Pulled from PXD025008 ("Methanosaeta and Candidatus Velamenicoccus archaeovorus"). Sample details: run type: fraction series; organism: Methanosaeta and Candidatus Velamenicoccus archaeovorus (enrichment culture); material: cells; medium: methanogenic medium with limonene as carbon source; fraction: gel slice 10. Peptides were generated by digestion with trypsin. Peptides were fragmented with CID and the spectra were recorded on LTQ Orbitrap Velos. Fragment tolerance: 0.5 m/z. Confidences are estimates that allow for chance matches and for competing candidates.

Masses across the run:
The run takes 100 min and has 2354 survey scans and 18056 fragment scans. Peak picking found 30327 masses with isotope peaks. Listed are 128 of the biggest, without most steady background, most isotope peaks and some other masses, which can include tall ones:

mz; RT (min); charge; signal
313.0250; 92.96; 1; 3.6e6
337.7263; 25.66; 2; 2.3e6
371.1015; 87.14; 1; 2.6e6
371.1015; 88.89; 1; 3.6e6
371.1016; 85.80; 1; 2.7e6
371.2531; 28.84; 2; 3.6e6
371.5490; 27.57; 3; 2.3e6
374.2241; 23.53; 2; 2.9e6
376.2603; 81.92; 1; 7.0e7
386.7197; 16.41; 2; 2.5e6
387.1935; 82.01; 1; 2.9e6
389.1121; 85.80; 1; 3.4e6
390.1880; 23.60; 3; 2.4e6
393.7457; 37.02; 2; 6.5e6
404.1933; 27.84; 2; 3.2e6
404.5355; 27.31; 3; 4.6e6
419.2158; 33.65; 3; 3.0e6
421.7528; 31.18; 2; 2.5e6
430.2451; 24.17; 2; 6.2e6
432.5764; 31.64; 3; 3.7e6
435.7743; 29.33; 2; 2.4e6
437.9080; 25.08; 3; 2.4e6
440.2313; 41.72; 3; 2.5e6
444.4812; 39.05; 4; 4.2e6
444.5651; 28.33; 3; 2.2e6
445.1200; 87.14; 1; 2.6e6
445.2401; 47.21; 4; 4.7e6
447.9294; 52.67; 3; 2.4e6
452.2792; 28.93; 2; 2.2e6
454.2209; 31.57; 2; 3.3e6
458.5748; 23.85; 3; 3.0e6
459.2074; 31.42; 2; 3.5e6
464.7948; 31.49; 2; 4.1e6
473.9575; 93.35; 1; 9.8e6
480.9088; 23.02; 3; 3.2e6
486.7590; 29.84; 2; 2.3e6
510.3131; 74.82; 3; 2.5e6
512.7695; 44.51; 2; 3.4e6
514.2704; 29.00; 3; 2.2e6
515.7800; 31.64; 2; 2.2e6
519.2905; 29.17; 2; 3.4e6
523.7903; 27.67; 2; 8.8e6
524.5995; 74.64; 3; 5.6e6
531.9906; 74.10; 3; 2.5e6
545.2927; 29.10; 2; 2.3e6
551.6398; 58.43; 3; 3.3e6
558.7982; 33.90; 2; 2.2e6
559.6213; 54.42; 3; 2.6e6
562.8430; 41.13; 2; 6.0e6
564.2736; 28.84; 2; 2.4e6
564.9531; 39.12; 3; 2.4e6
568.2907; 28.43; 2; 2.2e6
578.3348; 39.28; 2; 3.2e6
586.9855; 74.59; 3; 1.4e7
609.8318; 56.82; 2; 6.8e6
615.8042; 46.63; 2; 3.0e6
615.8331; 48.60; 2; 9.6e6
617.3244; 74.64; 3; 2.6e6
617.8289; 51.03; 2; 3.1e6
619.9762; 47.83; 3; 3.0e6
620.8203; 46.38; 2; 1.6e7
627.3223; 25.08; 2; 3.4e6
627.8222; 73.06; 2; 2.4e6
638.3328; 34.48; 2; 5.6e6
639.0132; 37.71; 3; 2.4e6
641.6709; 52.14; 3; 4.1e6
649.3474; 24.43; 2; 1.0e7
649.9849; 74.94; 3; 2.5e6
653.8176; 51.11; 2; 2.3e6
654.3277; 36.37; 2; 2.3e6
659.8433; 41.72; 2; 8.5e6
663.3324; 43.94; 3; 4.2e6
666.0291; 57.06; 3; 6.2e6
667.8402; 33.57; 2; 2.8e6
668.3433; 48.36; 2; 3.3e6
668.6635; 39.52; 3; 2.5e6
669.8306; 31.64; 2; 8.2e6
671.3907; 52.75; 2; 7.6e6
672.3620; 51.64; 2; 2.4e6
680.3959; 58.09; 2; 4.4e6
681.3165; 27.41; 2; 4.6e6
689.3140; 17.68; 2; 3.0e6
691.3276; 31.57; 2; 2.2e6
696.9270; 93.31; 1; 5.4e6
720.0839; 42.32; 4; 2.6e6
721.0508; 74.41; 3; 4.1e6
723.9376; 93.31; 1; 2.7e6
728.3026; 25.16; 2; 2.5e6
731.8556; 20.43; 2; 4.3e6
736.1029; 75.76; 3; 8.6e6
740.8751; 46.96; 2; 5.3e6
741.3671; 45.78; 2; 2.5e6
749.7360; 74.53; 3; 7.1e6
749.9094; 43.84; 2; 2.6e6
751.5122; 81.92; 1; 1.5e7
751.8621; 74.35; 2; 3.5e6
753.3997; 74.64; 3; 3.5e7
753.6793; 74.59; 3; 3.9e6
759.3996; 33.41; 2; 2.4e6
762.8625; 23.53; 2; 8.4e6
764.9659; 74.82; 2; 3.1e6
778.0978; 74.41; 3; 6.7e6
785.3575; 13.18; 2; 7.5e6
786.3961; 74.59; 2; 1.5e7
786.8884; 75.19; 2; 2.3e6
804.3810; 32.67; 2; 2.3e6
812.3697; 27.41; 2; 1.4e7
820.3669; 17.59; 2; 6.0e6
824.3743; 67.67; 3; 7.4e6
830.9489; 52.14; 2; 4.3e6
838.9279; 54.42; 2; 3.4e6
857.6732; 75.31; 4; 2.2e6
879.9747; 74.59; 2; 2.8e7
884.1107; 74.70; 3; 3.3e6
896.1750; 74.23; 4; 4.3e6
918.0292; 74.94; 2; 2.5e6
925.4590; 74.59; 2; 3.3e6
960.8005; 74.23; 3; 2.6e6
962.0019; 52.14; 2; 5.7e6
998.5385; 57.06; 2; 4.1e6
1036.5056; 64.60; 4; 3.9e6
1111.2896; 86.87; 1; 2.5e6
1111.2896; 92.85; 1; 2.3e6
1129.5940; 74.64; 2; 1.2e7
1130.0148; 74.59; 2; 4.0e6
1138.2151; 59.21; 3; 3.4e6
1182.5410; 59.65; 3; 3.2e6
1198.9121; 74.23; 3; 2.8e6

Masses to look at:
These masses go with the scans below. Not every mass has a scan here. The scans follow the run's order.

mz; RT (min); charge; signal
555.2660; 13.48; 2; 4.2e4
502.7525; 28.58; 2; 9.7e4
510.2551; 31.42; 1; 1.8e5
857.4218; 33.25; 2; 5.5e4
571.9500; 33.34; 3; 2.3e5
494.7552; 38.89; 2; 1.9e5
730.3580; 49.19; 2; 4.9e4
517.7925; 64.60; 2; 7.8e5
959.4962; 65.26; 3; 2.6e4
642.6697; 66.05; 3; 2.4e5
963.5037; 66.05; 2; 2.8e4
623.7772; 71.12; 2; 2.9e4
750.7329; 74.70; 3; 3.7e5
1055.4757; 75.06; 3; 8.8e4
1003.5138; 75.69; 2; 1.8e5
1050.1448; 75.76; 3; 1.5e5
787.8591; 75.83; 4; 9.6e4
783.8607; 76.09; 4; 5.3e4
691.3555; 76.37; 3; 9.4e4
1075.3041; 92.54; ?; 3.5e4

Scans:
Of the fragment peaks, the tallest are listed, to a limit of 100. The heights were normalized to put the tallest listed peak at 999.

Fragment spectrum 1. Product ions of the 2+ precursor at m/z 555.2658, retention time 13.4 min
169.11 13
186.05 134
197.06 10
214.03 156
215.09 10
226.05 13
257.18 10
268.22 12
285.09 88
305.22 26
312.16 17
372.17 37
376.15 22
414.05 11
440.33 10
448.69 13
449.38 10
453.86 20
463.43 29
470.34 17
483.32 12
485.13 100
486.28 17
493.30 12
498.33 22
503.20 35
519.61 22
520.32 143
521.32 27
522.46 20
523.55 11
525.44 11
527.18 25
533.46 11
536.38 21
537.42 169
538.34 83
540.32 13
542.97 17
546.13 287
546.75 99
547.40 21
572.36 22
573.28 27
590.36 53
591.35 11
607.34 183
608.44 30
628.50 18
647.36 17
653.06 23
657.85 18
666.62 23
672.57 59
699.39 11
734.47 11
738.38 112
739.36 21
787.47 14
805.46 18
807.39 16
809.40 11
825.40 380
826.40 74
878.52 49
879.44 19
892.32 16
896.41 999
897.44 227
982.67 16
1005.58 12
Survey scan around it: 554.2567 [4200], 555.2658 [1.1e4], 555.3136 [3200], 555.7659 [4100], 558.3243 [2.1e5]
Assignments:
186.05 a2
214.03 b2
285.09 b3
305.22 y3
372.17 b4
376.15 y4
463.43 y5
485.13 b5-H2O
498.33 y11^2
520.32 y6
521.32 y6 isotope
546.13 precursor-H2O^2
572.36 b6-H2O
573.28 b6-NH3
607.34 y7
608.44 y7 isotope
738.38 y8
739.36 y8 isotope
825.40 y9
826.40 y9 isotope
878.52 y10-H2O
896.41 y10
897.44 y10 isotope
Candidates, best first:
#1 NVASMSGSASAK (prob. 99%)

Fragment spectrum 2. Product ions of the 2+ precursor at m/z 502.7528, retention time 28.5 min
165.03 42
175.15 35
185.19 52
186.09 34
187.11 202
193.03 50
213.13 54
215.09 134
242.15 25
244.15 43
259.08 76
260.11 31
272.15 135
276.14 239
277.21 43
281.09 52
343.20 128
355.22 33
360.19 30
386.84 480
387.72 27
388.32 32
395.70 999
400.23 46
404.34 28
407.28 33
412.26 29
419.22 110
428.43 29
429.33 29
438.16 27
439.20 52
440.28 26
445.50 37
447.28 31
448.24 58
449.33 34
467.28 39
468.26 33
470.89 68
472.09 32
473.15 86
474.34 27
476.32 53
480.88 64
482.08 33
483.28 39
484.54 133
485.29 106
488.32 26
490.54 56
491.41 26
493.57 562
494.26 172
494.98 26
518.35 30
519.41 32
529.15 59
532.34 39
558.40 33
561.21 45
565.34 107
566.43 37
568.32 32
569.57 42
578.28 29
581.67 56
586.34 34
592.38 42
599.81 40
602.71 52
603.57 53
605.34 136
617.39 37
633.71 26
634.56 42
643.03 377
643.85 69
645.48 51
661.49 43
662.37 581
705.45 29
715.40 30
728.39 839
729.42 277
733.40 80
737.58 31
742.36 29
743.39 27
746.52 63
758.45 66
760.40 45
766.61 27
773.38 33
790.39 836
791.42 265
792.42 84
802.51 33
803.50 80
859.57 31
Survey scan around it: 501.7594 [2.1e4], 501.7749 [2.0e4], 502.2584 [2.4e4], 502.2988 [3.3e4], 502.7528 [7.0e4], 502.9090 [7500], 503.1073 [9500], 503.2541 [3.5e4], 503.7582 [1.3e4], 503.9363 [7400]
Assignments:
175.15 y1
187.11 a2
215.09 b2
272.15 y2
343.20 b3
395.70 y6^2
400.23 b4
419.22 y3
493.57 precursor-H2O^2
568.32 b5-H2O
586.34 b5
605.34 y4
662.37 y5
733.40 b6
773.38 y6-NH3
790.39 y6
791.42 y6 isotope
Candidates, best first:
#1 TIQGWM(ox)PR (prob. 99%)

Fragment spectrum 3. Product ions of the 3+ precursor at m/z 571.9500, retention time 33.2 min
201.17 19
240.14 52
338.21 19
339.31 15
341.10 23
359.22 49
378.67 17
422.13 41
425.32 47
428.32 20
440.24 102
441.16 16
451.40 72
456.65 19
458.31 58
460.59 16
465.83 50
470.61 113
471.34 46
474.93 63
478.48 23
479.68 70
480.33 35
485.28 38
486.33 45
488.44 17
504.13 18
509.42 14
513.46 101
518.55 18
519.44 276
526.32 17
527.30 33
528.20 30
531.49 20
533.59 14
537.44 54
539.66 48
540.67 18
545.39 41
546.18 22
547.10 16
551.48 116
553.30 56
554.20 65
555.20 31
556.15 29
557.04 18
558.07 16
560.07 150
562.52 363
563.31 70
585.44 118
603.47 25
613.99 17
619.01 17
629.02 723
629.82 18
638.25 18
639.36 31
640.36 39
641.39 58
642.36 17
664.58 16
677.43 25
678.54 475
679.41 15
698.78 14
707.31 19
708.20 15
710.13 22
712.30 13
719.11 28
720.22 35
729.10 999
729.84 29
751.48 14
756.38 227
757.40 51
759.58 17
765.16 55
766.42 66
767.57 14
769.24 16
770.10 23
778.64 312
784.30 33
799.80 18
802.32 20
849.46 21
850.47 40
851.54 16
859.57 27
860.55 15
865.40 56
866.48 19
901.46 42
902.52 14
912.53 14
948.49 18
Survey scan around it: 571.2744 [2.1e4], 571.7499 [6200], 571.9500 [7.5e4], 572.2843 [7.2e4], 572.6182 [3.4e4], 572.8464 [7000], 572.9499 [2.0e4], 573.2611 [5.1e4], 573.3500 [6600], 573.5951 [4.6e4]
Assignments:
359.22 b4
440.24 b5-H2O
441.16 b5-H2O isotope
458.31 b5
470.61 b10-H2O^2
519.44 y14^3
527.30 b6-H2O
537.44 b11^2
545.39 b6
585.44 y10^2
629.02 y11^2
641.39 y5
642.36 y5 isotope
678.54 y12^2
729.10 y13^2
756.38 y6
757.40 y6 isotope
778.64 y14^2
802.32 b8
859.57 b9
860.55 b9 isotope
Candidates, best first:
#1 GTVTVSKEGVDYEAMK (prob. 99%)

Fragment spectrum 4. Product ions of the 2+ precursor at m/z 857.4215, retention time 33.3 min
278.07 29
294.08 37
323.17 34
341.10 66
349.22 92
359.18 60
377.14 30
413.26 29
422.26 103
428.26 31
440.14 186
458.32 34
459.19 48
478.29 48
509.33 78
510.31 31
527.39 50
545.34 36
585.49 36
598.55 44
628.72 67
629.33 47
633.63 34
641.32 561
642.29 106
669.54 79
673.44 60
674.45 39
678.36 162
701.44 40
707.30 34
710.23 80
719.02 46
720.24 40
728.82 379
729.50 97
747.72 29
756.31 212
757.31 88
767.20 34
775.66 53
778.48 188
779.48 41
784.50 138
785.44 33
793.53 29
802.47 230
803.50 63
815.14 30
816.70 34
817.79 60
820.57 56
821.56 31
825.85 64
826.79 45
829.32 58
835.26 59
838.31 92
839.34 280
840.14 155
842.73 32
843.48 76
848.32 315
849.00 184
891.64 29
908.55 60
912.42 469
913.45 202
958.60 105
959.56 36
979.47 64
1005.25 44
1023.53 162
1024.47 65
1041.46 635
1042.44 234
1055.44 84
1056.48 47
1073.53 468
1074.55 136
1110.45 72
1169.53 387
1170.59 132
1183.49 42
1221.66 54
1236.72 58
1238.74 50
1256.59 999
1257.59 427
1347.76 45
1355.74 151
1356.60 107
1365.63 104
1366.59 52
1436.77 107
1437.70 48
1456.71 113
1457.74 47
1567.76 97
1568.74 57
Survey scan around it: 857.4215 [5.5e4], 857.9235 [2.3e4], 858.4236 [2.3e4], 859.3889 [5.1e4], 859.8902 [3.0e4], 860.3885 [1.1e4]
Same neutral mass as scan 3, in a different charge state and at about the same time. Recurring here: that scan's b5, b6, b8, y5, y6, y12^2, y13^2 and y14^2.
Assignments:
278.07 y2
341.10 b4-H2O
349.22 y3
359.18 b4
440.14 b5-H2O
458.32 b5
478.29 y4
527.39 b6-H2O
545.34 b6
641.32 y5
642.29 y5 isotope
673.44 b7
678.36 y12^2
728.82 y13^2
756.31 y6
757.31 y6 isotope
778.48 y14^2
784.50 b8-H2O or b15^2
802.47 b8
803.50 b8 isotope
838.31 y7-NH3
848.32 precursor-H2O^2
912.42 y8
913.45 y8 isotope
958.60 b10
959.56 b10 isotope
1023.53 y9-H2O
1041.46 y9
1042.44 y9 isotope
1073.53 b11
1074.55 b11 isotope
1169.53 y10
1170.59 y10 isotope
1236.72 b12
1256.59 y11
1257.59 y11 isotope
1355.74 y12
1356.60 y12 isotope
1365.63 b13
1366.59 b13 isotope
1436.77 b14
1437.70 b14 isotope
1456.71 y13
1457.74 y13 isotope
1567.76 b15
1568.74 b15 isotope
Candidates, best first:
#1 GTVTVSKEGVDYEAMK (prob. 99%)

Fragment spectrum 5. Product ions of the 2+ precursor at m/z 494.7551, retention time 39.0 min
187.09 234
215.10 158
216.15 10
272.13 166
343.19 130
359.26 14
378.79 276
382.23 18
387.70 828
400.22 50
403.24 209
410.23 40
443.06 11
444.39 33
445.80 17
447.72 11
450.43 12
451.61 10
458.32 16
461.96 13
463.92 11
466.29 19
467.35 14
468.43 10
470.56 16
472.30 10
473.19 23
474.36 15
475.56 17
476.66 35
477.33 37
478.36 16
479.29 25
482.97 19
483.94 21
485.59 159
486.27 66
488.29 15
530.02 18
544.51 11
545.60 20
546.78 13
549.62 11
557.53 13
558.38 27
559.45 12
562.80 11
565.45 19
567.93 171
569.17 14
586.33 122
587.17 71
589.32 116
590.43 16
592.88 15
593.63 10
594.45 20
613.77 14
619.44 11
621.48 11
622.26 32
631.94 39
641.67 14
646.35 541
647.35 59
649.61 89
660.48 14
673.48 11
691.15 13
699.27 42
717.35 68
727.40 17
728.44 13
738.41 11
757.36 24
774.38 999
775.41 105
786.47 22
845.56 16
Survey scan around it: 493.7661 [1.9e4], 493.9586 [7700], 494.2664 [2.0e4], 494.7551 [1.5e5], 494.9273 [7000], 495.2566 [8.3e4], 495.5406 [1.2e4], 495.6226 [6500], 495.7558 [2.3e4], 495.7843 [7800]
Against scan 2, this peptide measures about 16.00 Da lighter. Shared peaks include scan 2's b2, b3, b4, b5 and y2. Moved by the same mass: that scan's b6 to 717.35, y3 to 403.24, y4 to 589.32, y5 to 646.35, y6 to 774.38.
Assignments:
187.09 a2
215.10 b2
272.13 y2
343.19 b3
387.70 y6^2
400.22 b4
403.24 y3
444.39 y7^2
485.59 precursor-H2O^2
558.38 a5
586.33 b5
589.32 y4
590.43 y4 isotope
646.35 y5
647.35 y5 isotope
699.27 b6-H2O
717.35 b6
757.36 y6-NH3
774.38 y6
775.41 y6 isotope
786.47 a7
Candidates, best first:
#1 TIQGWMPR (prob. 99%)

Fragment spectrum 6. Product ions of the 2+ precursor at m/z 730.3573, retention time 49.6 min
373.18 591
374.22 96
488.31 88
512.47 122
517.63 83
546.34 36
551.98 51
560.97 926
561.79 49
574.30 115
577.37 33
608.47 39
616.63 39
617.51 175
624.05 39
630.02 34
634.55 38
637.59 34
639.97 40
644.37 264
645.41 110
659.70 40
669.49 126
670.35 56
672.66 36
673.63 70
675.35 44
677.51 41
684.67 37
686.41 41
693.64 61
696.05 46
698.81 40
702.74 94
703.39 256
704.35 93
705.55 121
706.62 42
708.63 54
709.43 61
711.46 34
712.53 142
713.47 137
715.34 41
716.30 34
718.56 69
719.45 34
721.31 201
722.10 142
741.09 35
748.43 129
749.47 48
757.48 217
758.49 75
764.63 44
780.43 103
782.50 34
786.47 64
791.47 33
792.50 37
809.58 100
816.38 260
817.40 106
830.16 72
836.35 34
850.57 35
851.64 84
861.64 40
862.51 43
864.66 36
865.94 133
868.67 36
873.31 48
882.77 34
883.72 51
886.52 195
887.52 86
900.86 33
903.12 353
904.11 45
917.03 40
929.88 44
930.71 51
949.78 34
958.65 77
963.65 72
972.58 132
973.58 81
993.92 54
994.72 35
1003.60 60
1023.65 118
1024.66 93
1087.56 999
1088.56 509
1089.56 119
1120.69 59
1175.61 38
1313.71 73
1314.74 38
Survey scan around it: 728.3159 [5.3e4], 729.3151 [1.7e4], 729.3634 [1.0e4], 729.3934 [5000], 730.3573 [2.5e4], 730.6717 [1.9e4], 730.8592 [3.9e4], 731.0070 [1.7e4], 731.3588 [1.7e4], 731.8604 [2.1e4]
Assignments:
373.18 y3
374.22 y3 isotope
488.31 y4
512.47 y9^2
546.34 a5
560.97 y10^2
574.30 b5
617.51 y11^2
644.37 y6
645.41 y6 isotope
686.41 b6-NH3
703.39 b6
704.35 b6 isotope
721.31 precursor-H2O^2
757.48 y7
758.49 y7 isotope
816.38 b7
817.40 b7 isotope
886.52 y8
887.52 y8 isotope
972.58 b9
973.58 b9 isotope
1023.65 y9
1024.66 y9 isotope
1087.56 b10
1088.56 b10 isotope
1120.69 y10
1313.71 b12
1314.74 b12 isotope
Candidates, best first:
#1 (pyro)-QDIPHELGVDPEK (prob. 99%)

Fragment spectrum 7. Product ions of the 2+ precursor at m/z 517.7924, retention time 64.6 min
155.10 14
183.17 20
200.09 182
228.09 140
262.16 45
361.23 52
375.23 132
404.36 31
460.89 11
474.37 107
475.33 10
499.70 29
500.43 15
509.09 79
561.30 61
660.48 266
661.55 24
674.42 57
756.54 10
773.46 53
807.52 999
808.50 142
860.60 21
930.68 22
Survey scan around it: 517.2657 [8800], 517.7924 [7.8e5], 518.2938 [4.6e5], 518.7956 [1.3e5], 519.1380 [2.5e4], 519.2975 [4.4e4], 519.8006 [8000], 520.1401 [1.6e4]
Assignments:
200.09 a2
228.09 b2
262.16 y2
361.23 y3
375.23 b3
404.36 y6^2
474.37 y4
475.33 y4 isotope
561.30 b4
660.48 y5
661.55 y5 isotope
674.42 b5
773.46 b6
807.52 y6
808.50 y6 isotope
860.60 b7
Candidates, best first:
#1 NIFWIVSR (prob. 99%)

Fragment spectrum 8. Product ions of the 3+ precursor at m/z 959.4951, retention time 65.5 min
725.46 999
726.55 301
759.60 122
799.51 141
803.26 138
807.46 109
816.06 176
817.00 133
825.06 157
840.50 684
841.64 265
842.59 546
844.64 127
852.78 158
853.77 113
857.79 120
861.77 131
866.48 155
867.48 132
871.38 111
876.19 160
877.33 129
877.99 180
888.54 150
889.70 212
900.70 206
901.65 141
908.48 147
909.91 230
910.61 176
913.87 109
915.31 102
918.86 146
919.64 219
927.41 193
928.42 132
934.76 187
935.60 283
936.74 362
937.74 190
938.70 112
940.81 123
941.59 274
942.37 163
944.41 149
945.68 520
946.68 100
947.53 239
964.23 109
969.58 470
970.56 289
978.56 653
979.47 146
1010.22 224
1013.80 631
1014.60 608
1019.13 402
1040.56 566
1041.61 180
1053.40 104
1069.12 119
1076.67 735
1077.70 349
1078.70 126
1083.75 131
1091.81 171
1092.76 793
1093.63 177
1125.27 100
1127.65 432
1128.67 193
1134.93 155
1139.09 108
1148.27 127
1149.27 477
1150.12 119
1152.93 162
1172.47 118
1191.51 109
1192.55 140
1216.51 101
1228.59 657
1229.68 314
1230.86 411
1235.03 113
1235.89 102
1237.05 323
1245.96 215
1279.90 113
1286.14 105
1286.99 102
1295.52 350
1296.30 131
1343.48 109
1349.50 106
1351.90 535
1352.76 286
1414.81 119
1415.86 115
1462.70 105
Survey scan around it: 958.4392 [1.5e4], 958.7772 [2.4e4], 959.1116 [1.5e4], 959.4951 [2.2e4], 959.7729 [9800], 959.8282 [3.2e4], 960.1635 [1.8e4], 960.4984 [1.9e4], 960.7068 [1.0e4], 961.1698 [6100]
Assignments:
725.46 y6
726.55 y6 isotope
825.06 b16^2
840.50 y7
841.64 y7 isotope
888.54 b8
969.58 y8
970.56 y8 isotope
1019.13 b20^2
1040.56 y9
1041.61 y9 isotope
1076.67 b21^2
1125.27 b22^2
1127.65 y10
1128.67 y10 isotope
1191.51 b11
1228.59 y11
1229.68 y11 isotope
1295.52 b25^2
1351.90 b26^2
1414.81 y13
1415.86 y13 isotope
1462.70 b14
Candidates, best first:
#1 TKTSLEIDSDTGTISVTSAEDPLQVLR (prob. 99%)

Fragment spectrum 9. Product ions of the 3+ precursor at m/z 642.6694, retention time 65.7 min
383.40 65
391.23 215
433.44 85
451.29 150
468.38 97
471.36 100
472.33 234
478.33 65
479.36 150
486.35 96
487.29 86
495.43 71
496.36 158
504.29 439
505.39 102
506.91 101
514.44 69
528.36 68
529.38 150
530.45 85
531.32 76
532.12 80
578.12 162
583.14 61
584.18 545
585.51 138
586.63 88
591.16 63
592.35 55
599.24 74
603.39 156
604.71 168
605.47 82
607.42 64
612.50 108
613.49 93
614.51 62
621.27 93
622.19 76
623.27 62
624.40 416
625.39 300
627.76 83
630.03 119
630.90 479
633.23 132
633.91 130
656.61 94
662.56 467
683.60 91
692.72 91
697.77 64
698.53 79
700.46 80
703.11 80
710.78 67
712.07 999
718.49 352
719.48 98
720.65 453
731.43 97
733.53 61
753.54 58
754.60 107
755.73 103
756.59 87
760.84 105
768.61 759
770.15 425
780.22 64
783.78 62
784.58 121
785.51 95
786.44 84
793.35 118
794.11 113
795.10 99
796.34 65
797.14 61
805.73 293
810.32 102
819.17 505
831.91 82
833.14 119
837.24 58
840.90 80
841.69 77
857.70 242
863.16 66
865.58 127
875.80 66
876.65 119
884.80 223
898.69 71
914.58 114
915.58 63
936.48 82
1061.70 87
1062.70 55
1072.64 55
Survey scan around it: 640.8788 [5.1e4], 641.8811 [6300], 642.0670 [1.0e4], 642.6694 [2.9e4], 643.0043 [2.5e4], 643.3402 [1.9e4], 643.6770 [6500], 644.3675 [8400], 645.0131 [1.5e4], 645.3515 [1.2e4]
Assignments:
391.23 y3
504.29 y4
505.39 y4 isotope
603.39 y5
627.76 y10^2
662.56 b13^2
712.07 b14^2
718.49 y6
719.48 y6 isotope
720.65 y12^2
768.61 b15^2
770.15 y13^2
805.73 y14^2
819.17 b16^2
840.90 y15^2
865.58 y7
876.65 b17^2
884.80 y16^2
914.58 b10
915.58 b10 isotope
1061.70 b11
1062.70 b11 isotope
Candidates, best first:
#1 ASSAAVGKIEFFDVLTDR (prob. 99%)

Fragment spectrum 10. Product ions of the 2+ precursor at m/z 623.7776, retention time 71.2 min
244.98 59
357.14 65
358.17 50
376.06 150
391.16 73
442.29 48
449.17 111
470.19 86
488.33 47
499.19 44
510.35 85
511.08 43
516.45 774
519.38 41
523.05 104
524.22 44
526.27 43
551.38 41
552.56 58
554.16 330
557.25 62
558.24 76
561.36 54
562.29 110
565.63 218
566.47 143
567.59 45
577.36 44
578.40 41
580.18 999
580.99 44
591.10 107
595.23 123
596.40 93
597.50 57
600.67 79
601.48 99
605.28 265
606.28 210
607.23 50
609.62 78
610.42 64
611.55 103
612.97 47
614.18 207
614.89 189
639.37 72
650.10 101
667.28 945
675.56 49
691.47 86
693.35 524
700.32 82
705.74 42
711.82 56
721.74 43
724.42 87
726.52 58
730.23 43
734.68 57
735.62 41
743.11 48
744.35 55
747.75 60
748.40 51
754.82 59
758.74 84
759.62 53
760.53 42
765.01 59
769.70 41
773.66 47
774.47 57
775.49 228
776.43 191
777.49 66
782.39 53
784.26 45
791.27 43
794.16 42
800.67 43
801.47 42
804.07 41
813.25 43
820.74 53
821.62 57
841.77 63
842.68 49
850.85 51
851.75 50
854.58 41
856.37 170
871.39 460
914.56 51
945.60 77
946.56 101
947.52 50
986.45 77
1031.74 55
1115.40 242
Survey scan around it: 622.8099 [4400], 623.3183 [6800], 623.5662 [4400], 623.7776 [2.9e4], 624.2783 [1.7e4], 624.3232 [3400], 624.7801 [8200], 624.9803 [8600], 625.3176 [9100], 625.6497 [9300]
Assignments:
244.98 b2-H2O
376.06 y3
391.16 b3
523.05 y4
524.22 y4 isotope
526.27 a4
554.16 b4
562.29 y5-H2O
580.18 y5
580.99 y5 isotope
614.89 precursor-H2O^2
667.28 b5
693.35 y6
724.42 b6
856.37 y7
871.39 b7
986.45 b8
1115.40 b9 or y9
Candidates, best first:
#1 MMQYIGFDEI (prob. 99%)

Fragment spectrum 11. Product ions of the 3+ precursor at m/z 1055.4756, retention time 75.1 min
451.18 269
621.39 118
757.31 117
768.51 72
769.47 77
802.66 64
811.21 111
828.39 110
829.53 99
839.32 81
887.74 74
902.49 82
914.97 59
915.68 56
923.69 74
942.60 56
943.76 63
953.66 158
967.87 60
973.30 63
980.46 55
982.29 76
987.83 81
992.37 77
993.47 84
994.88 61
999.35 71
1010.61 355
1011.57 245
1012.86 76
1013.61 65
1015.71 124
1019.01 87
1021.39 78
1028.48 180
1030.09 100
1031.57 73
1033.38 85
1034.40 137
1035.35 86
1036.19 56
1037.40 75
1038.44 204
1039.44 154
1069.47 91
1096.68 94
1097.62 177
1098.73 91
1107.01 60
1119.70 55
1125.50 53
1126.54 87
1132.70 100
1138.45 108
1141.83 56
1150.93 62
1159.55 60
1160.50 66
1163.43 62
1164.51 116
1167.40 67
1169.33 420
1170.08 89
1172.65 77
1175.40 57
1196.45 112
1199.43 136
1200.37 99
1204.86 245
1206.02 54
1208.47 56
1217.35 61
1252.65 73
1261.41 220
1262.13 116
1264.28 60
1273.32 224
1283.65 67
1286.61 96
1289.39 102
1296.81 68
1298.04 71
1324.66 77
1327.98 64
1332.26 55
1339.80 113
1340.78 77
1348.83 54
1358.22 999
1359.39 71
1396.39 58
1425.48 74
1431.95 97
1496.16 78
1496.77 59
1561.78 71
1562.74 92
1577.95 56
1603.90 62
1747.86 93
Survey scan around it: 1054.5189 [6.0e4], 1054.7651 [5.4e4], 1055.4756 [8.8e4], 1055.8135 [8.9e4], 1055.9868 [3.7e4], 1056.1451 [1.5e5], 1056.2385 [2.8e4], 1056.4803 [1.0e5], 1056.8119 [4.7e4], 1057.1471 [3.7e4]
Assignments:
451.18 y3
621.39 y5
757.31 b8
768.51 y6
828.39 b9
839.32 y7
987.83 y17^2
992.37 y9-H2O
993.47 y9-NH3
1010.61 y9
1011.57 y9 isotope
1028.48 b11
1097.62 b21-H2O^2
1125.50 y19^2
1169.33 y20^2
1199.43 b23^2
1204.86 y21^2
1261.41 y22^2
1296.81 y23^2
1332.26 y24^2
1561.78 b15
1747.86 b17
Candidates, best first:
#1 NAMNAAALASIYEQIGEM(ox)EMGNAM(ox)GIFER (prob. 60%)
#2 NAMNAAALASIYEQIGEMEM(ox)GNAM(ox)GIFER (prob. 40%)
These differ only in where the modification sits.

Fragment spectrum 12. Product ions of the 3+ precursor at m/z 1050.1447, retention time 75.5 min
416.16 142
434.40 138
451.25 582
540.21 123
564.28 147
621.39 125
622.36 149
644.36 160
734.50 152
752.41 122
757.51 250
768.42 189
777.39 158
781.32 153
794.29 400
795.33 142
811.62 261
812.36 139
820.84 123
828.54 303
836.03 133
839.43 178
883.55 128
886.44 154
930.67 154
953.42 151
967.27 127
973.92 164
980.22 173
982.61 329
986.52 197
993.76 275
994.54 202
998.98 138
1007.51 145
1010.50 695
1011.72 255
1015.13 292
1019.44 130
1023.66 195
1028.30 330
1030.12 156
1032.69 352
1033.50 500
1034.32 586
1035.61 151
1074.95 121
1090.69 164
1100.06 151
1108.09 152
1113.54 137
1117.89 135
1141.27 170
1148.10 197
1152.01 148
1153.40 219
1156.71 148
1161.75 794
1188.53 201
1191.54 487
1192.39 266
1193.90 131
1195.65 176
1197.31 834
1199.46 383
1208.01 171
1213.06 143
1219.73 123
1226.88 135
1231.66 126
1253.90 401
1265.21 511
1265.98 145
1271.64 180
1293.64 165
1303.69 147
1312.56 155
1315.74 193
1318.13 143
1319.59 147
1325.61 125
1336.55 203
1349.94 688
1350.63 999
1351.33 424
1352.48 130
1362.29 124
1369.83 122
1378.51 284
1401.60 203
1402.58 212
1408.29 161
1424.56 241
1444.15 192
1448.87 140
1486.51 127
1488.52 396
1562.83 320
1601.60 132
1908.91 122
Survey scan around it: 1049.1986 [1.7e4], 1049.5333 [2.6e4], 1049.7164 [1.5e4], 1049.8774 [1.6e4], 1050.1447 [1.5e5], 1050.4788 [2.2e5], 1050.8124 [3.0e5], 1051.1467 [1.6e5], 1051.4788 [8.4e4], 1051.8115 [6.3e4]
Assignments:
451.25 y3
564.28 y4
621.39 y5
644.36 b7
757.51 b8
768.42 y6
781.32 b15^2
794.29 y14^2
828.54 b9
839.43 y7
953.42 y8
1010.50 y9
1028.30 b11
1117.89 y19^2
1303.69 b13-NH3
1349.94 b26^2
1401.60 y12
1402.58 y12 isotope
1448.87 b14
Candidates, best first:
#1 NAMNAAALASIYEQIGEMEMGNAM(ox)GIFER (prob. 90%)
#2 NAMNAAALASIYEQIGEMEM(ox)GNAMGIFER (prob. 5%)
These differ only in where the modification sits.

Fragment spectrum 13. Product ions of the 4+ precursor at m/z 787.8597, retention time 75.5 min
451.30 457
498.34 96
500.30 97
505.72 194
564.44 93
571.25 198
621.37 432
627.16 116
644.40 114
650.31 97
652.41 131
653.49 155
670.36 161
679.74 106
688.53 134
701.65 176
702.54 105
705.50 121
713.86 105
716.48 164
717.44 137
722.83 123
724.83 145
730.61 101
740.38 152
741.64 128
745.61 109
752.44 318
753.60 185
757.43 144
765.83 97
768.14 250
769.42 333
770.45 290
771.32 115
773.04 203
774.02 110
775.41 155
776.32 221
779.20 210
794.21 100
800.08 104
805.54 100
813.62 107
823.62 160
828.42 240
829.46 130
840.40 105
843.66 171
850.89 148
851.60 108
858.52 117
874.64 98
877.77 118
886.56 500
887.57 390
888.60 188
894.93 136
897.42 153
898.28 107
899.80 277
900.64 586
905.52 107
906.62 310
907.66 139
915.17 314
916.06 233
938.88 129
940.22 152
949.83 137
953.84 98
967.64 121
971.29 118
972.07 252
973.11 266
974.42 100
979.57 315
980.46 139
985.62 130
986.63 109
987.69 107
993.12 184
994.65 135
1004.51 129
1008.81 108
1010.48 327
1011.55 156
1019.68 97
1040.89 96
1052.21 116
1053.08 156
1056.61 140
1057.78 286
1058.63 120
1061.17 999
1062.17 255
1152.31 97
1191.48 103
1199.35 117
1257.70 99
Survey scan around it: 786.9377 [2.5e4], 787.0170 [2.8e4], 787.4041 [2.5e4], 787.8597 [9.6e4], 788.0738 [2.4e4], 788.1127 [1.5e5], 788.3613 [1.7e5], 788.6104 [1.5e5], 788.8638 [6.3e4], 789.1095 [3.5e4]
The same neutral mass as scan 12, in a different charge state and at about the same time. A modification may sit on another residue here, which would move the fragments between the two sites. The peaks in common include that scan's b7, b8, b9, y3, y4 and y5.
Assignments:
451.30 y3
564.44 y4
621.37 y5
644.40 b7
724.83 b14^2
740.38 b8-NH3
752.44 y6
753.60 y6 isotope
757.43 b8
828.42 b9
829.46 b9 isotope
850.89 y15^2
874.64 b17^2
897.42 b10-H2O
898.28 b10-H2O isotope
915.17 y16^2
979.57 y17^2
1004.51 b19^2
1010.48 b11-H2O
1061.17 y18^2
Candidates, best first:
#1 NAMNAAALASIYEQIGEMEM(ox)GNAMGIFER (prob. 75%)
#2 NAMNAAALASIYEQIGEMEMGNAM(ox)GIFER (prob. 20%)
These differ only in where the modification sits.

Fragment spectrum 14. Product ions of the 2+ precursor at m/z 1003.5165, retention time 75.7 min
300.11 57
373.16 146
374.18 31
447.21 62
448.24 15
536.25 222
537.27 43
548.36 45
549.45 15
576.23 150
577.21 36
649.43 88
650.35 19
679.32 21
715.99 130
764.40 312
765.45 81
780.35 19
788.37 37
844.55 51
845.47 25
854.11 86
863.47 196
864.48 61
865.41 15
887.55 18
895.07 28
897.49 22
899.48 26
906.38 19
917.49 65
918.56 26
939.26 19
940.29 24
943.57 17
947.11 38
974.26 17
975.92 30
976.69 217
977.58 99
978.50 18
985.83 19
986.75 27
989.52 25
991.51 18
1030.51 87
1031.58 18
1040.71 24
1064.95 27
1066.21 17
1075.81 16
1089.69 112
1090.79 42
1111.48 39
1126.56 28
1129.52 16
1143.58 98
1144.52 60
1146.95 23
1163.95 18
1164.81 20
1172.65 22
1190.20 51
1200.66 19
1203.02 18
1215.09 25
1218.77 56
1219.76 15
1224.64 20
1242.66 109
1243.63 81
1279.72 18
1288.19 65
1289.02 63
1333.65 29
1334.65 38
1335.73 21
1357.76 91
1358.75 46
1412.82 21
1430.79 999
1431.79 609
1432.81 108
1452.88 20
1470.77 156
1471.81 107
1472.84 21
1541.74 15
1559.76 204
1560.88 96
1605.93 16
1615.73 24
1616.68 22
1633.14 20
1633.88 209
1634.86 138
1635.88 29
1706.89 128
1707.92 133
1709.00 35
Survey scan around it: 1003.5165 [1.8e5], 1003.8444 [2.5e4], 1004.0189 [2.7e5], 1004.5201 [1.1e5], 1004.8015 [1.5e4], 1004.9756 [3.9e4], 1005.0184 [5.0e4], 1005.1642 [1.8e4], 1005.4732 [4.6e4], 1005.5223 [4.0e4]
Assignments:
300.11 b2
373.16 y3
374.18 y3 isotope
447.21 b3
448.24 b3 isotope
536.25 y4
537.27 y4 isotope
548.36 a4
576.23 b4
577.21 b4 isotope
649.43 y5
650.35 y5 isotope
715.99 y12^2
764.40 y6
765.45 y6 isotope
788.37 b6
854.11 y14^2
863.47 y7
864.48 y7 isotope
899.48 b7-H2O
917.49 b7
918.56 b7 isotope
947.11 y15^2
976.69 y8
977.58 y8 isotope
1030.51 b8
1031.58 b8 isotope
1089.69 y9
1090.79 y9 isotope
1126.56 b9-NH3
1143.58 b9
1144.52 b9 isotope
1200.66 y10-H2O
1218.77 y10
1219.76 y10 isotope
1224.64 b10-H2O
1242.66 b10
1243.63 b10 isotope
1333.65 y11
1357.76 b11
1358.75 b11 isotope
1412.82 y12-H2O
1430.79 y12
1431.79 y12 isotope
1452.88 b12-H2O
1470.77 b12
1471.81 b12 isotope
1559.76 y13
1560.88 y13 isotope
1615.73 b13-H2O
1616.68 b13-H2O isotope
1633.88 b13
1634.86 b13 isotope
1706.89 y14
1707.92 y14 isotope
Candidates, best first:
#1 LWFEPDEIIVDLYPTR (prob. 99%)

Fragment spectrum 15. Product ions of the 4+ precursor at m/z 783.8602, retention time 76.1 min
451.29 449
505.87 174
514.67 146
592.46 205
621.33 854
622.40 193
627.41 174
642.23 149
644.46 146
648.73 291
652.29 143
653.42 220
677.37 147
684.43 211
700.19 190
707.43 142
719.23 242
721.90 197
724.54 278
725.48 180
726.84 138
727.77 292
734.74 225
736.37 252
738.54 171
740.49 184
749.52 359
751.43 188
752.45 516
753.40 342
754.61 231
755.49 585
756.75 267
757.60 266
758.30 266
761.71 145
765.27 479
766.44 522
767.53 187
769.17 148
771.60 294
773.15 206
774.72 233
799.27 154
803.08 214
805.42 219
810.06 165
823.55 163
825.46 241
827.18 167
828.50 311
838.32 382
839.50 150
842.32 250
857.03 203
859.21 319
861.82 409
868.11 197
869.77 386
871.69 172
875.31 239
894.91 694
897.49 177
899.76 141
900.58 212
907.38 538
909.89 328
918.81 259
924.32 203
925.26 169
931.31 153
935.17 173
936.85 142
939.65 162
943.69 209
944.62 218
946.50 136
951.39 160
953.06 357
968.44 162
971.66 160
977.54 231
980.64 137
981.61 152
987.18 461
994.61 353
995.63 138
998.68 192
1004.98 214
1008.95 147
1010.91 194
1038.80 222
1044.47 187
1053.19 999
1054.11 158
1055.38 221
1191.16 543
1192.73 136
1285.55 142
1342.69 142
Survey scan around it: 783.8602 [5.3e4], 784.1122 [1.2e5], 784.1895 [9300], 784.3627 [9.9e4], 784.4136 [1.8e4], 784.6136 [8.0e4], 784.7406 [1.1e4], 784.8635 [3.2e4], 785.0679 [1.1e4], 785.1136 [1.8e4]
Relative to scan 12, the neutral mass is about 16.00 Da lighter. Shared peaks include scan 12's b9, y3 and y5. Moved by the same mass: that scan's y6 to 752.45, y7 to 823.55, y9 to 994.61.
Assignments:
451.29 y3
621.33 y5
622.40 y5 isotope
752.45 y6
805.42 y7-H2O
810.06 b16^2
823.55 y7
828.50 b9
897.49 b10-H2O
907.38 y16^2
971.66 y17^2
977.54 y9-NH3
994.61 y9
995.63 y9 isotope
1053.19 y18^2
1191.16 b23^2
Candidates, best first:
#1 NAMNAAALASIYEQIGEMEMGNAMGIFER (prob. 90%)

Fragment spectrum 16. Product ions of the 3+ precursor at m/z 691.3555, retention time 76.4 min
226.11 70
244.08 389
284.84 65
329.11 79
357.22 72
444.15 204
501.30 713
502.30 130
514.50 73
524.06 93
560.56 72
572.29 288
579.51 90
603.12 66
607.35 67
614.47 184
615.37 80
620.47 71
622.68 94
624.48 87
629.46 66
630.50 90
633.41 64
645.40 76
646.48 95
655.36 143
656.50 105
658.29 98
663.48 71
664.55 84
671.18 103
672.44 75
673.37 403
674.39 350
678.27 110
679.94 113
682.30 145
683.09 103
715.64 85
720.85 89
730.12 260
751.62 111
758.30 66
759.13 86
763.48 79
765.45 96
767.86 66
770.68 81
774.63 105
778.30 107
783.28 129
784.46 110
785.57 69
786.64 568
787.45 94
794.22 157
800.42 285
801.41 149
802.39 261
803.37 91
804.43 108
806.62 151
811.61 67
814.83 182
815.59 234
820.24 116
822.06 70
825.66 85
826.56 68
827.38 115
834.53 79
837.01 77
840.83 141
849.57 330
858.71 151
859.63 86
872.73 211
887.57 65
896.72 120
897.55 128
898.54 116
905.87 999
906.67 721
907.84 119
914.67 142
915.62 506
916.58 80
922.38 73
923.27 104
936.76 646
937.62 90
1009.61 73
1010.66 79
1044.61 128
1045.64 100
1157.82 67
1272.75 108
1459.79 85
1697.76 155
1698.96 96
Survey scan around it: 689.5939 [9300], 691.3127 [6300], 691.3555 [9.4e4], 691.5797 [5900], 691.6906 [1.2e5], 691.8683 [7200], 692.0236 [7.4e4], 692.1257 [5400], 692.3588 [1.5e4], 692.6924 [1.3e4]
Assignments:
226.11 y2-H2O
244.08 y2
329.11 b3
357.22 y3
444.15 b4 or y4
501.30 y5 or b5
572.29 b6 or b11^2
579.51 y10^2
614.47 y6
615.37 y6 isotope
645.40 a7
655.36 b7-H2O
673.37 b7
720.85 b13-H2O^2
730.12 b13^2
786.64 y14^2 or b14^2
800.42 y7
801.41 y7 isotope
802.39 b8
803.37 b8 isotope
814.83 b15^2 or y15^2
849.57 b16-H2O^2
858.71 b16^2
872.73 y16^2
905.87 b17-H2O^2
936.76 y17^2
1010.66 b10-H2O
1044.61 y9
1045.64 y9 isotope
1157.82 y10
1272.75 b12
Candidates, best first:
#1 SLQDGATEILDEWLGSIPK (prob. 99%)

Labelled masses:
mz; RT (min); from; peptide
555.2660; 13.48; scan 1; NVASMSGSASAK
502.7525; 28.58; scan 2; TIQGWM(ox)PR
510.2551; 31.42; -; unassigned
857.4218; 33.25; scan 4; GTVTVSKEGVDYEAMK
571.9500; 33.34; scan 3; GTVTVSKEGVDYEAMK
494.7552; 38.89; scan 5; TIQGWMPR
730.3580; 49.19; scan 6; (pyro)-QDIPHELGVDPEK
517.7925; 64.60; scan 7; NIFWIVSR
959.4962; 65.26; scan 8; TKTSLEIDSDTGTISVTSAEDPLQVLR
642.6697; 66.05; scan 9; ASSAAVGKIEFFDVLTDR
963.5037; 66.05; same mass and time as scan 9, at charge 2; ASSAAVGKIEFFDVLTDR
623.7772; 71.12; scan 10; MMQYIGFDEI
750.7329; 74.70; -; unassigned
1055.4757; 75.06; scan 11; NAMNAAALASIYEQIGEM(ox)EMGNAM(ox)GIFER (site uncertain)
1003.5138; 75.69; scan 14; LWFEPDEIIVDLYPTR
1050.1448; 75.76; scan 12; NAMNAAALASIYEQIGEMEMGNAM(ox)GIFER (site uncertain)
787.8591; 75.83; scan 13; NAMNAAALASIYEQIGEMEM(ox)GNAMGIFER (site uncertain)
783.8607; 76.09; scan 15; NAMNAAALASIYEQIGEMEMGNAMGIFER
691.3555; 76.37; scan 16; SLQDGATEILDEWLGSIPK
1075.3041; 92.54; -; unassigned